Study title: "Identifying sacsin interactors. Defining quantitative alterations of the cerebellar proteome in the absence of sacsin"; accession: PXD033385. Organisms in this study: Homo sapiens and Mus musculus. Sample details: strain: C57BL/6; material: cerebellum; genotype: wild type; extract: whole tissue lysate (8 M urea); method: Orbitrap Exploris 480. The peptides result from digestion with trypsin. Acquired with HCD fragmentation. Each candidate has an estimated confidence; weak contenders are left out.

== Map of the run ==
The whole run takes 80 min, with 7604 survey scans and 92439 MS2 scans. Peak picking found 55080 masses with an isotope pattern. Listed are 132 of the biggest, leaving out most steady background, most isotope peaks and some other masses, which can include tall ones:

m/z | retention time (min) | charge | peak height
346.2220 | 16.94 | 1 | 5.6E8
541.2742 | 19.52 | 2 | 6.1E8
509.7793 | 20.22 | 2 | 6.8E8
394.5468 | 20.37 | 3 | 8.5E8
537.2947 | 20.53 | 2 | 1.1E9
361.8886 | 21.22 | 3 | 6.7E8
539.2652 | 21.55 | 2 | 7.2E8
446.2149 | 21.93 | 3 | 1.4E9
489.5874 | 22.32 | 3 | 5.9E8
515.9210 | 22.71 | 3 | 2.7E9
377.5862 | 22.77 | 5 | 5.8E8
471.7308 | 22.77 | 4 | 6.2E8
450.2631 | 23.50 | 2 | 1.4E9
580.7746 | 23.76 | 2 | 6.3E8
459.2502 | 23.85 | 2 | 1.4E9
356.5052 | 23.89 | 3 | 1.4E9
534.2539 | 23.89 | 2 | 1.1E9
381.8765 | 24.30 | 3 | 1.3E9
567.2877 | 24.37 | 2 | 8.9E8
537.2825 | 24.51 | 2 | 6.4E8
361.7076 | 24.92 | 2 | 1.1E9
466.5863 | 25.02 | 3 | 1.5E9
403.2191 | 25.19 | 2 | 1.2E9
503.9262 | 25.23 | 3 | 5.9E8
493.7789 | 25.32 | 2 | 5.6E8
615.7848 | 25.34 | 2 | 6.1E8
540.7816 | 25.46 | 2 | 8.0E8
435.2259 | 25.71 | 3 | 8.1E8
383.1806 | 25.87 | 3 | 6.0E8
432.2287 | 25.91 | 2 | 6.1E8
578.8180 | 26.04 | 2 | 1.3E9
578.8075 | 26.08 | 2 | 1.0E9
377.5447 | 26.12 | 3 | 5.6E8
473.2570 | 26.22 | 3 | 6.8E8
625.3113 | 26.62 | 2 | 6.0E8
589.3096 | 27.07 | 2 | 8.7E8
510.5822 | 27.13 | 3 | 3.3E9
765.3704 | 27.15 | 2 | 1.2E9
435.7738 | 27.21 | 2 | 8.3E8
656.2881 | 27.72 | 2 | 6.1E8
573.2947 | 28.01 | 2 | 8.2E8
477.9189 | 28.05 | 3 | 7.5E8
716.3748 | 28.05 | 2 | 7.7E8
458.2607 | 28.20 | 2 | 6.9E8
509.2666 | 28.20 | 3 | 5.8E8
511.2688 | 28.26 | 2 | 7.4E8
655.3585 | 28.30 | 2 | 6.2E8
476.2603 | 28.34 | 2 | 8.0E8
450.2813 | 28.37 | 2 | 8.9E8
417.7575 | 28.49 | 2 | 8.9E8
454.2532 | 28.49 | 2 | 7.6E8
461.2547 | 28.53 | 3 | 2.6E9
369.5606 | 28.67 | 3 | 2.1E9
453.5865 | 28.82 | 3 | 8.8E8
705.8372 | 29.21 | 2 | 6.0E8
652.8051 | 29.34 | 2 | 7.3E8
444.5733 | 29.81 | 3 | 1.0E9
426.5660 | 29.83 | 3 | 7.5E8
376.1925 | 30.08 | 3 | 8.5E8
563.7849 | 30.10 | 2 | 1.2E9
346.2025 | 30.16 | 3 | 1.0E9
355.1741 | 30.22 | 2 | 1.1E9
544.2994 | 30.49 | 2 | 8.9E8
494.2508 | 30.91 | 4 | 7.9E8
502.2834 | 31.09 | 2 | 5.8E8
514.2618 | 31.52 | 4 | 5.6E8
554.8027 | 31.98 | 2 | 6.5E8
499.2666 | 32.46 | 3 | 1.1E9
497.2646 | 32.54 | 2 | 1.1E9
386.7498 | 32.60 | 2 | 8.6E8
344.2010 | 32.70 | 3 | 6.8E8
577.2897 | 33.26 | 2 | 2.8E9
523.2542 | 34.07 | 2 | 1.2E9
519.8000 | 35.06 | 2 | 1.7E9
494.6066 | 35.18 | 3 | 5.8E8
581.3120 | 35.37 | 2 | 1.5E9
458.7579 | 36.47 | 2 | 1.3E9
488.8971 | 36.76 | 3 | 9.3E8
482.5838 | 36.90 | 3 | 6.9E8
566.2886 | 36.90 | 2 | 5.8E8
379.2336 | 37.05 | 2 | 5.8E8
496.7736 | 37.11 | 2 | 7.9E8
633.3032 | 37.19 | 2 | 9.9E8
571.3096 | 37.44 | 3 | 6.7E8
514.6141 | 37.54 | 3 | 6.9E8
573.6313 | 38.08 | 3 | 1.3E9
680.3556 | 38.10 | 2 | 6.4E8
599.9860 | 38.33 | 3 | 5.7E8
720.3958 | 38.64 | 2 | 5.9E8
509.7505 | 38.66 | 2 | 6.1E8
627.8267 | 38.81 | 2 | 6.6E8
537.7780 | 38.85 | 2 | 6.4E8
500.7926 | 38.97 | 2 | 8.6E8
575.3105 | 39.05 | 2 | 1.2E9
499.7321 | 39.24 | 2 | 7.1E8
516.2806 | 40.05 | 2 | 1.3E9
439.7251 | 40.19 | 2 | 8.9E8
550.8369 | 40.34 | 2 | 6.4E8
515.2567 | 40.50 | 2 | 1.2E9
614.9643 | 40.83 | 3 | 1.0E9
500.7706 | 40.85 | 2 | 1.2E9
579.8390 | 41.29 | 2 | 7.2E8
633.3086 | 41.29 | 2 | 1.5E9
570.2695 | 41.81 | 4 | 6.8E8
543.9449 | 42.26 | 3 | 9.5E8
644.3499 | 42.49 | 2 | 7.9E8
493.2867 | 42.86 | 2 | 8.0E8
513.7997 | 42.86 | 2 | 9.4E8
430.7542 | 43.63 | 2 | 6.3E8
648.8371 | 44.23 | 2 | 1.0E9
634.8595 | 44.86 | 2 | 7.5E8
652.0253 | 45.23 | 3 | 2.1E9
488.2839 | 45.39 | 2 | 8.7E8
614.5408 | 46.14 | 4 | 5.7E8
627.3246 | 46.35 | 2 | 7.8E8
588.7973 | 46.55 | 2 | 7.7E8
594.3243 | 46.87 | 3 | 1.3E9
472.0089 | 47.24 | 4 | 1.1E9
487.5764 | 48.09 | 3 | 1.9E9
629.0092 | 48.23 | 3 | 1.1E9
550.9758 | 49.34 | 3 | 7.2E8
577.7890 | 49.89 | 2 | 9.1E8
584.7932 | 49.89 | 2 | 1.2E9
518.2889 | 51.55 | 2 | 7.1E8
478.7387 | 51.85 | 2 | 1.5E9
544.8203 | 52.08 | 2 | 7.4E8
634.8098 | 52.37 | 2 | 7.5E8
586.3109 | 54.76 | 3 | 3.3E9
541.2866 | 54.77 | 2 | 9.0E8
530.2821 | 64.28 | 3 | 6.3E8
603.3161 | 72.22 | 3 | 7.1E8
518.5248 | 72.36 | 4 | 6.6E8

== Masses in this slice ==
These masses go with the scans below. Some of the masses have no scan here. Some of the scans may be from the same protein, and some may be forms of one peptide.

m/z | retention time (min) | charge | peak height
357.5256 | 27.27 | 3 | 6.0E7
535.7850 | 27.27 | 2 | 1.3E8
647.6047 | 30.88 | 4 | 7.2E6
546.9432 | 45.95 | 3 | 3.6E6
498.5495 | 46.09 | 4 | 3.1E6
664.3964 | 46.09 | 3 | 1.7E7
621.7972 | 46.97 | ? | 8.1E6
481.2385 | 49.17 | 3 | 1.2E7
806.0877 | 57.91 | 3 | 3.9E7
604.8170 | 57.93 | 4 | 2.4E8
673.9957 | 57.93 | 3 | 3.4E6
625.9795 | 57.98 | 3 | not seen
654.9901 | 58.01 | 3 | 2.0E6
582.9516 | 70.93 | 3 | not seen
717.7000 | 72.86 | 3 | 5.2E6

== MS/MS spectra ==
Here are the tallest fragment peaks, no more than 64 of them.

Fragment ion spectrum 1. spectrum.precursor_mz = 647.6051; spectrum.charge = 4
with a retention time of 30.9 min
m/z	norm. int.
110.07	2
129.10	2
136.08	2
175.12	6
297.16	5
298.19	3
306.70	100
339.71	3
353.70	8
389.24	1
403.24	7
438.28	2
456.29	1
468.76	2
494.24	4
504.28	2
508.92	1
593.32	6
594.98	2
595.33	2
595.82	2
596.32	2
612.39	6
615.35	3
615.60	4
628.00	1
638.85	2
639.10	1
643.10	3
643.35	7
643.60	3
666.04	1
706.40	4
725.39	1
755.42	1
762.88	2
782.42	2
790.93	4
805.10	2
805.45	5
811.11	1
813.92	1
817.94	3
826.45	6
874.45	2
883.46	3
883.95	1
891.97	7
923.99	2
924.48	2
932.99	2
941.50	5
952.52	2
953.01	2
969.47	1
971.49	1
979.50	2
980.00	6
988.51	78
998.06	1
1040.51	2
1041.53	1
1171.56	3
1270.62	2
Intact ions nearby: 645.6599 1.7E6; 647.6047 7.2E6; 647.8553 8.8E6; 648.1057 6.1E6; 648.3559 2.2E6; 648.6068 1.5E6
First choice: Q(deam)RAHVIVMAATNRPNSIDPALRR - highly likely
Peak assignments:
ion	m/z
imm. H	110.07
y1	175.12
b5²⁺	297.16
y5-NH3²⁺	298.19
y5²⁺	306.70
b6²⁺	353.70
b7²⁺	403.24
int(PALR)	438.28
b8²⁺	468.76
b4	494.24
b9²⁺	504.28
b5	593.32
y16³⁺	594.98
y5	612.39
y22⁴⁺	615.35
y22⁴⁺ iso1	615.60
y17³⁺	628.00
parent-H2O⁴⁺	643.10
parent-NH3⁴⁺	643.35
parent-NH3⁴⁺ iso1	643.60
b6	706.40
b13²⁺	725.39
y13²⁺	755.42
y14-NH3²⁺	782.42
y14²⁺	790.93
b22³⁺	805.10
y15-NH3²⁺	817.94
y15²⁺	826.45
b16²⁺	874.45
y16-NH3²⁺	883.46
y16²⁺	891.97
y17-NH3²⁺	932.99
y17²⁺	941.50
b18-H2O²⁺	979.50
b18-NH3²⁺	980.00
b18²⁺	988.51
y18²⁺	998.06

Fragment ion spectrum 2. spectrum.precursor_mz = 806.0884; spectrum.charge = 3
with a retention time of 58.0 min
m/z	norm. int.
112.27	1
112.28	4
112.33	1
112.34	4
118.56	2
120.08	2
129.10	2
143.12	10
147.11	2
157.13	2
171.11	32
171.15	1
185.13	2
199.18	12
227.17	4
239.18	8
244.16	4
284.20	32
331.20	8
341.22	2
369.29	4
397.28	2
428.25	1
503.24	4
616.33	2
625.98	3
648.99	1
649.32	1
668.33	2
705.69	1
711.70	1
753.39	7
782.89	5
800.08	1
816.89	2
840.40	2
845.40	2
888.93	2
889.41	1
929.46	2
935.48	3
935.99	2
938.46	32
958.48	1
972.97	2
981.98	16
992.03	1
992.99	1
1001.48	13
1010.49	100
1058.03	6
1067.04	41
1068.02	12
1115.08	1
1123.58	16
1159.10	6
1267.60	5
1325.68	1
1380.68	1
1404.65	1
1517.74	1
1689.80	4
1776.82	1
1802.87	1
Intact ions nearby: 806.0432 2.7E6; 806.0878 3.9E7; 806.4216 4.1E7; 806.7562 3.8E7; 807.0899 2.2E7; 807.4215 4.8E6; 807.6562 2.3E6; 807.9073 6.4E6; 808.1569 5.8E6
First choice: VALIGSPVDLTYRYDHLGDSPK - almost certain
Peak assignments:
ion	m/z
y1-H2O	129.10
a2	143.12
y1	147.11
int(AL-CO)	157.13
b2	171.11
int(AL)	185.13
int(LI-CO)	199.18
int(LI)	227.17
y2	244.16
b3	284.20
y3	331.20
a4	369.29
b4	397.28
y5	503.24
y6	616.33
y19³⁺	711.70
y7	753.39
y13²⁺	782.89
parent-H2O³⁺	800.08
y14²⁺	840.40
y16-H2O²⁺	929.46
y16²⁺	938.46
y17-H2O²⁺	972.97
y17²⁺	981.98
y18-H2O²⁺	1001.48
y18²⁺	1010.49
y19-H2O²⁺	1058.03
y19²⁺	1067.04
y20²⁺	1123.58
y21²⁺	1159.10

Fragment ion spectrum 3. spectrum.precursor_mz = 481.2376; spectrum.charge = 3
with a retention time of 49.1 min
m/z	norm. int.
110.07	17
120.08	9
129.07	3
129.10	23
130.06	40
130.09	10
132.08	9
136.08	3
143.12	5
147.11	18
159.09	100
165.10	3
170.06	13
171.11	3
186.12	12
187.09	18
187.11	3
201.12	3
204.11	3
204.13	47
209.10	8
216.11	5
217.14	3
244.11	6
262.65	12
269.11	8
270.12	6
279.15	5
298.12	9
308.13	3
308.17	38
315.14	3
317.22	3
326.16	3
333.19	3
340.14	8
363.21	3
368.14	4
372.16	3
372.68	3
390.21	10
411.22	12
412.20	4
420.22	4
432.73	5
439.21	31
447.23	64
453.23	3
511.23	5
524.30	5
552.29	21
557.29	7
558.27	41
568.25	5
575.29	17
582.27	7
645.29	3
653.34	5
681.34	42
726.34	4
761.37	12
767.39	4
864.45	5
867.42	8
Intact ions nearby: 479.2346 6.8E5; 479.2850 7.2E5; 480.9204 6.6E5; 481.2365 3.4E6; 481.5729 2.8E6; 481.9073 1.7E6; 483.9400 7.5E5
First choice: VAHMIEWQGWGK - almost certain
Peak assignments:
ion	m/z
imm. H	110.07
y1-H2O	129.10
y1-NH3	130.09
a2	143.12
y1	147.11
imm. W	159.09
b2	171.11
y2-H2O	186.12
y2-NH3	187.11
y2	204.13
int(AH)	209.10
int(GW-CO)	216.11
int(GW)	244.11
int(HM)	269.11
b3	308.17
int(WQ)	315.14
int(AHM)	340.14
int(WQG)	372.16
y6-NH3²⁺	372.68
y3	390.21
a4	411.22
b4	439.21
y4	447.23
int(AHMI)	453.23
int(HMIE)	511.23
a5	524.30
b5	552.29
y5-NH3	558.27
y5	575.29
b6	681.34
y6	761.37
b7	867.42

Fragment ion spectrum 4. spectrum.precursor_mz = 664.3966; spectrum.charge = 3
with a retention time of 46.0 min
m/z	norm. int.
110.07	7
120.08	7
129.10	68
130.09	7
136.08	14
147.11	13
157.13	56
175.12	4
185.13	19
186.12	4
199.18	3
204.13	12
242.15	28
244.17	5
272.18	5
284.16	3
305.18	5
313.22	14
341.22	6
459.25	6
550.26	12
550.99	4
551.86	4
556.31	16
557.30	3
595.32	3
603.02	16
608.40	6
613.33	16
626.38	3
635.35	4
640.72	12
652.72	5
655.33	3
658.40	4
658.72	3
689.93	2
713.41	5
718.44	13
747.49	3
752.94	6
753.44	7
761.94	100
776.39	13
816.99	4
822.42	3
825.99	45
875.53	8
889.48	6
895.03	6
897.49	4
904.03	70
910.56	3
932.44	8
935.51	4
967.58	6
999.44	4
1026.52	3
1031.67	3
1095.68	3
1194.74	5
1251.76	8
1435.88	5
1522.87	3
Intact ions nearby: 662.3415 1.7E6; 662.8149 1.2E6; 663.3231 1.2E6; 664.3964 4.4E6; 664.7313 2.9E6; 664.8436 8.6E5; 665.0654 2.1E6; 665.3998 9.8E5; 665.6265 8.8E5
First choice: AIGVKPPRGILLYGPPGTGK - almost certain
Peak assignments:
ion	m/z
y1-H2O	129.10
y1-NH3	130.09
imm. Y	136.08
y1	147.11
a2	157.13
b2	185.13
y2-H2O	186.12
y2	204.13
b3	242.15
y3	305.18
a4	313.22
b4	341.22
y5	459.25
b11²⁺	551.86
y6	556.31
y7-H2O	595.32
y18³⁺	603.02
b12²⁺	608.40
y7	613.33
y19³⁺	640.72
parent-NH3³⁺	658.72
b13²⁺	689.93
y14²⁺	713.41
b14²⁺	718.44
y15-H2O²⁺	752.94
y15-H2O²⁺ iso1	753.44
y15²⁺	761.94
y8	776.39
y16-H2O²⁺	816.99
y16²⁺	825.99
y17²⁺	875.53
y9	889.48
y18-H2O²⁺	895.03
y18²⁺	904.03
b14	1435.88
y15	1522.87

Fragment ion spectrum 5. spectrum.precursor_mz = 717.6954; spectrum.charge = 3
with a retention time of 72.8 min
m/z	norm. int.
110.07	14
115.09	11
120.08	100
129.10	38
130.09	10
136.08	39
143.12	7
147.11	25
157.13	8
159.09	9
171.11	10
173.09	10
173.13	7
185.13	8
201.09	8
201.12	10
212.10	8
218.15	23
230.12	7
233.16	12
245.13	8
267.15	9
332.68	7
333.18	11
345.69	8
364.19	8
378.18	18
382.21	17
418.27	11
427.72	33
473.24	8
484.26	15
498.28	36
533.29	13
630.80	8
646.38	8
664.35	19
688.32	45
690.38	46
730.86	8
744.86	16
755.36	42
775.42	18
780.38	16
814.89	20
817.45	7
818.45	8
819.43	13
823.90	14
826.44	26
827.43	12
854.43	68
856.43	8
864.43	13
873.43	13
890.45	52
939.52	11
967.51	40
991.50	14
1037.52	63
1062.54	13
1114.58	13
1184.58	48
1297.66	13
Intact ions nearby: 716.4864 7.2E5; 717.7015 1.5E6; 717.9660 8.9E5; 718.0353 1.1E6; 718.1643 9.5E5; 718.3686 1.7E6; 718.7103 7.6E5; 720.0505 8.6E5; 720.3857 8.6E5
First choice: ARQAAPC(cam)VLFFDELDSIAK - highly likely
Peak assignments:
ion	m/z
imm. F	120.08
y1-H2O	129.10
y1-NH3	130.09
y1	147.11
int(IA-CO)	157.13
int(IA)	185.13
y2-NH3	201.12
y2	218.15
y5²⁺	267.15
b7²⁺	378.18
y4	418.27
b8²⁺	427.72
b9²⁺	484.26
b5	498.28
y5	533.29
y6	646.38
b13-NH3²⁺	744.86
b7	755.36
y7	775.42
a8	826.44
b8	854.43
y8-NH3	873.43
y8	890.45
a9	939.52
b9	967.51
y9	1037.52
b10	1114.58
y10	1184.58
y11	1297.66

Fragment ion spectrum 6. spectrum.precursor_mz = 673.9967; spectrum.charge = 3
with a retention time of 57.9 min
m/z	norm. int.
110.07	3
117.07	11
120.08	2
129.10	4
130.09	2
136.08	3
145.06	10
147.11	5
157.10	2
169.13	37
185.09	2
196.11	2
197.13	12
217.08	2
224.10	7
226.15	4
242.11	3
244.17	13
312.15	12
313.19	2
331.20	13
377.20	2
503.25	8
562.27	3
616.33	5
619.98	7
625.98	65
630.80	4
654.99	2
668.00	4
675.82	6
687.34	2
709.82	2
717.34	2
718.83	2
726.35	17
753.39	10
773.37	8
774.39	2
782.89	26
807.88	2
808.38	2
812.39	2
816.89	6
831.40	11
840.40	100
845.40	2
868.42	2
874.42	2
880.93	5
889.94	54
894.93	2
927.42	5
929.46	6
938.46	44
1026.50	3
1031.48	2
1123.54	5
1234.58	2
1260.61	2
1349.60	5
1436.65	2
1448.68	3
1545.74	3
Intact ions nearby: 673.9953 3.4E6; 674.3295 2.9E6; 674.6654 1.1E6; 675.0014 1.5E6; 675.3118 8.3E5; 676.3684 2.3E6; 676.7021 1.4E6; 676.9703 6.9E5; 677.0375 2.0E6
Against scan 2, the neutral mass is about 396.28 Da lighter. The two peak together, so the shorter may have broken off the longer in the ion source. The peaks in common include scan 2's y2, y3, y5, y6, y7, y13²⁺, y14²⁺ and y16²⁺.
First choice: GSPVDLTYRYDHLGDSPK - almost certain
Peak assignments:
ion	m/z
imm. H	110.07
a2	117.07
y1-H2O	129.10
y1-NH3	130.09
imm. Y	136.08
b2	145.06
y1	147.11
y3-H2O²⁺	157.10
int(PV-CO)	169.13
int(SP)	185.09
int(PV)	197.13
b3-H2O	224.10
y2-H2O	226.15
b3	242.11
y2	244.17
int(PVD)	312.15
y3	331.20
y7²⁺	377.20
y5	503.25
y6	616.33
y16³⁺	625.98
y17³⁺	654.99
parent-H2O³⁺	668.00
y11²⁺	675.82
y12-H2O²⁺	717.34
y12²⁺	726.35
y7	753.39
y13²⁺	782.89
y14-H2O²⁺	831.40
y14²⁺	840.40
b15²⁺	845.40
y8	868.42
y15-H2O²⁺	880.93
y15²⁺	889.94
y16-H2O²⁺	929.46
y16²⁺	938.46
y9	1031.48

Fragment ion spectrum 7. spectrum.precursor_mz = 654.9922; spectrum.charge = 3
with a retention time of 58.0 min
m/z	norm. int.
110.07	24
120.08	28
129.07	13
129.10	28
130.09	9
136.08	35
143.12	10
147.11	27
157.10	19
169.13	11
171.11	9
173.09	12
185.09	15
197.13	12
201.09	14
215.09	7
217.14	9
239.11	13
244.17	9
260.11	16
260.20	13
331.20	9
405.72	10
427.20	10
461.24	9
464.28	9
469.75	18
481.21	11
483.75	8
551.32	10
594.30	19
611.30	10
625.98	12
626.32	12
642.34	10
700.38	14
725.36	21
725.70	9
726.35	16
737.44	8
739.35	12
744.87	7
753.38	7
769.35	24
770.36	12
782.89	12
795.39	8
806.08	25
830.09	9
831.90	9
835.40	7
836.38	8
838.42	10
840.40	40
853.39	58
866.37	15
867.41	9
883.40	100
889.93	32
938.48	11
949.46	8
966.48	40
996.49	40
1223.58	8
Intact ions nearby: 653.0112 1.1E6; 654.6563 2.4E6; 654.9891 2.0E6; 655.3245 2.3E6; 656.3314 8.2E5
Relative to scan 6, this peptide measures about 57.01 Da lighter. Shared peaks include that scan's y3, y7, y12²⁺, y13²⁺, y14²⁺, y15²⁺, y16²⁺ and y16³⁺.
First choice: SPVDLTYRYDHLGDSPK - almost certain
Peak assignments:
ion	m/z
imm. H	110.07
y1-H2O	129.10
y1-NH3	130.09
imm. Y	136.08
y1	147.11
a2	157.10
b2	185.09
y2	244.17
y3	331.20
y10²⁺	594.30
y16³⁺	625.98
y12²⁺	726.35
y7	753.38
y13²⁺	782.89
y14-NH3²⁺	831.90
y14²⁺	840.40
y15²⁺	889.93
y16²⁺	938.48

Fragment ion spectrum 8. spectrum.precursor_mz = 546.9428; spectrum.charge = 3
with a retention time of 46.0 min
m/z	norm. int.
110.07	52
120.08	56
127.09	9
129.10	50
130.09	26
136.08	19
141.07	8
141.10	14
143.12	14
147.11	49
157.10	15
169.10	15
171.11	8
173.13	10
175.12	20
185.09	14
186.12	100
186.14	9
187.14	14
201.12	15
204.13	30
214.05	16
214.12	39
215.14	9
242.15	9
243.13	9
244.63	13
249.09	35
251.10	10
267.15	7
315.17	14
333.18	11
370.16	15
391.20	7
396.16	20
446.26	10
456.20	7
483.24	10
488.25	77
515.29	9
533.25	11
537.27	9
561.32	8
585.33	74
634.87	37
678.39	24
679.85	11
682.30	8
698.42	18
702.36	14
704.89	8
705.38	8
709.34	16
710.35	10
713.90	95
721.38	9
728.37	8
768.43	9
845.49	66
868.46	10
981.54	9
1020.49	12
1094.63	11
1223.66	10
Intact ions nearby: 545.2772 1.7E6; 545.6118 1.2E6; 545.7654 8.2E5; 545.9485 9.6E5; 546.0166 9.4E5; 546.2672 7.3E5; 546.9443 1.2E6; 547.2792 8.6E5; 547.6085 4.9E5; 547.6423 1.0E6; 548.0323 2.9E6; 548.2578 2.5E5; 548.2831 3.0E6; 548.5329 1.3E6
First choice: MTHLPELDTLPSER - highly likely
Peak assignments:
ion	m/z
imm. H	110.07
y1	175.12
y4²⁺	244.63
b3	370.16
y3	391.20
b4	483.24
y4	488.25
b6	709.34
b9-H2O	1020.49

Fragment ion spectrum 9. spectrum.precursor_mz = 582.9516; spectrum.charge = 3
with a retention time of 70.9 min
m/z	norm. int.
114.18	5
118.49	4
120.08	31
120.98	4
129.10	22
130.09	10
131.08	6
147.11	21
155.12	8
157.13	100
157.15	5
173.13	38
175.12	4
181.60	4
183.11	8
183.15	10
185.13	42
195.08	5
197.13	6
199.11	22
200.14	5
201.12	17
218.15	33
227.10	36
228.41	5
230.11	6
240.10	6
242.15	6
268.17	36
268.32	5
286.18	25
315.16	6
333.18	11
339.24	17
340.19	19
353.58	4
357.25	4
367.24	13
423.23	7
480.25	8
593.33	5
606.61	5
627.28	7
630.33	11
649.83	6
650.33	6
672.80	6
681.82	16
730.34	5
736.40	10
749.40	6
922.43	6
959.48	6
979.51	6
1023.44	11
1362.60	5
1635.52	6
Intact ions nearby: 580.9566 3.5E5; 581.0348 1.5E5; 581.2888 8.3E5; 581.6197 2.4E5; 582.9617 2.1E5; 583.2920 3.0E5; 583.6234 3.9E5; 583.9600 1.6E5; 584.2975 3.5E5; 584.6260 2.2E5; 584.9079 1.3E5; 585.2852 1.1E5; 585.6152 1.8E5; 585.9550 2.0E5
First choice: unknown

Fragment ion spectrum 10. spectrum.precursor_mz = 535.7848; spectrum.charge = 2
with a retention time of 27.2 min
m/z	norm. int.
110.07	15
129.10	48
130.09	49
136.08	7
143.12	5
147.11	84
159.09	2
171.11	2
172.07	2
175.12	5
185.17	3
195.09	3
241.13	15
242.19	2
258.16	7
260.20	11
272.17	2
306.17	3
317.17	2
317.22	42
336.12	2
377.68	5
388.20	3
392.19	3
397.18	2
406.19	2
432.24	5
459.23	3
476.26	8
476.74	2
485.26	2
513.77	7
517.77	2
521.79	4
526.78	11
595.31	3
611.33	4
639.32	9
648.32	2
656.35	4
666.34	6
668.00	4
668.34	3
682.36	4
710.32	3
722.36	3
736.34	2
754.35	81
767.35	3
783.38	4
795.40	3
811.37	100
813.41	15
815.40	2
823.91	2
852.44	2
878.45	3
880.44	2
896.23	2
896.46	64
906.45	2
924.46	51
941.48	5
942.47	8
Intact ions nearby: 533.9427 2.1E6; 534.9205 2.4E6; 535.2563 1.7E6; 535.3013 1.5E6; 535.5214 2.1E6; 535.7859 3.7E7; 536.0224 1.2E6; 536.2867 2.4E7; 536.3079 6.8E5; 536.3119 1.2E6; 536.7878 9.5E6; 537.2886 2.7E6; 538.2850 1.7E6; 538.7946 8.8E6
First choice: TRFAYDGLK - almost certain
Peak assignments:
ion	m/z
y1-H2O	129.10
y1-NH3	130.09
imm. Y	136.08
int(GL-CO)	143.12
y1	147.11
int(GL)	171.11
b2-NH3	241.13
y2-H2O	242.19
b2	258.16
y2	260.20
y3	317.22
int(YDG)	336.12
b6²⁺	377.68
b3-NH3	388.20
b7-H2O²⁺	397.18
b7²⁺	406.19
y4	432.24
b4-NH3	459.23
b4	476.26
y8²⁺	485.26
parent-H2O²⁺	526.78
y5	595.31
a5	611.33
b5	639.32
y6	666.34
b6-H2O	736.34
b6	754.35
a7	783.38
y7-H2O	795.40
b7	811.37
y7	813.41
a8	896.46
b8-H2O	906.45
b8	924.46

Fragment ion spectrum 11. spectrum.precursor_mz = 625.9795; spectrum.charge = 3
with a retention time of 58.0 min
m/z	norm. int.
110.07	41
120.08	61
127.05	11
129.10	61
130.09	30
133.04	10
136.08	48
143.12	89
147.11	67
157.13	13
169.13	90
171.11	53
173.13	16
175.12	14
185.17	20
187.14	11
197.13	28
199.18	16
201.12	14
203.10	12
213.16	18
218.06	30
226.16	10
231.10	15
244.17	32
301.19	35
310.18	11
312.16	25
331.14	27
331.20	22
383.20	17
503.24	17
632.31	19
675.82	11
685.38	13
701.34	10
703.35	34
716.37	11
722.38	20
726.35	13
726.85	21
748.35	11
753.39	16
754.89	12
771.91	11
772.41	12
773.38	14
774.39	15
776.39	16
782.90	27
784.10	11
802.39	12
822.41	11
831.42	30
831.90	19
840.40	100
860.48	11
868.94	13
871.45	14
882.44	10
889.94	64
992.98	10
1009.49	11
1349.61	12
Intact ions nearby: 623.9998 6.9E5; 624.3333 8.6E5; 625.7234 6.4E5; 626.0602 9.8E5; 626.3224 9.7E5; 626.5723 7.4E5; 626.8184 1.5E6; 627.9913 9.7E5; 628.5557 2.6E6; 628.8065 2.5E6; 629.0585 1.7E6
Relative to scan 7, the neutral mass is about 87.04 Da lighter. Shared peaks include scan 7's y1, y2, y3, y7, y12²⁺, y13²⁺, y14²⁺ and y15²⁺.
First choice: PVDLTYRYDHLGDSPK - almost certain
Peak assignments:
ion	m/z
imm. H	110.07
y1-H2O	129.10
y1-NH3	130.09
imm. Y	136.08
int(LG-CO)	143.12
y1	147.11
a2	169.13
int(LG)	171.11
b2	197.13
y2-H2O	226.16
y2	244.17
b3	312.16
y3	331.20
y5	503.24
y11²⁺	675.82
y12²⁺	726.35
y12²⁺ iso1	726.85
y7	753.39
b13²⁺	773.38
y13-NH3²⁺	774.39
y13²⁺	782.90
y14-NH3²⁺	831.90
y14²⁺	840.40
y15²⁺	889.94

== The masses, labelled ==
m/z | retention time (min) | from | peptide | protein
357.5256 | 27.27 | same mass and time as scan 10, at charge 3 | TRFAYDGLK | Ndufs1
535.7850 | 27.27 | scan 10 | TRFAYDGLK | Ndufs1
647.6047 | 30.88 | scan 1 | Q(deam)RAHVIVMAATNRPNSIDPALRR | Vcp
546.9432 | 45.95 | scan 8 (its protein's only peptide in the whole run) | MTHLPELDTLPSER | Sec24b (rests on one peptide)
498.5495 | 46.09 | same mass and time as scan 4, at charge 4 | AIGVKPPRGILLYGPPGTGK | Vcp
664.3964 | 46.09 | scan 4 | AIGVKPPRGILLYGPPGTGK | Vcp
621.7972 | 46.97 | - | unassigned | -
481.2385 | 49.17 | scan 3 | VAHMIEWQGWGK | Fam131b (or a close relative)
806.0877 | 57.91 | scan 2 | VALIGSPVDLTYRYDHLGDSPK | Ndufs1
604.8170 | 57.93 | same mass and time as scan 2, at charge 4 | VALIGSPVDLTYRYDHLGDSPK | Ndufs1
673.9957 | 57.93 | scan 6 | GSPVDLTYRYDHLGDSPK | Ndufs1
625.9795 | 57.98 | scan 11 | PVDLTYRYDHLGDSPK | Ndufs1
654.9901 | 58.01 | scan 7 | SPVDLTYRYDHLGDSPK | Ndufs1
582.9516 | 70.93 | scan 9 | unassigned | -
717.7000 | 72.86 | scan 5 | ARQAAPC(cam)VLFFDELDSIAK | Vcp

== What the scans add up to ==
- Scans 1, 4 and 5: 3 peptides of Transitional endoplasmic reticulum ATPase (Vcp, Q01853). These scans cover residues 232-251, 337-359 and 566-584 of its 806 residues.
- Scans 2, 6, 7, 10 and 11: 5 peptides of NADH-ubiquinone oxidoreductase 75 kDa subunit, mitochondrial (Ndufs1, Q91VD9). These scans cover residues 290-298 and 429-450 of its 727 residues.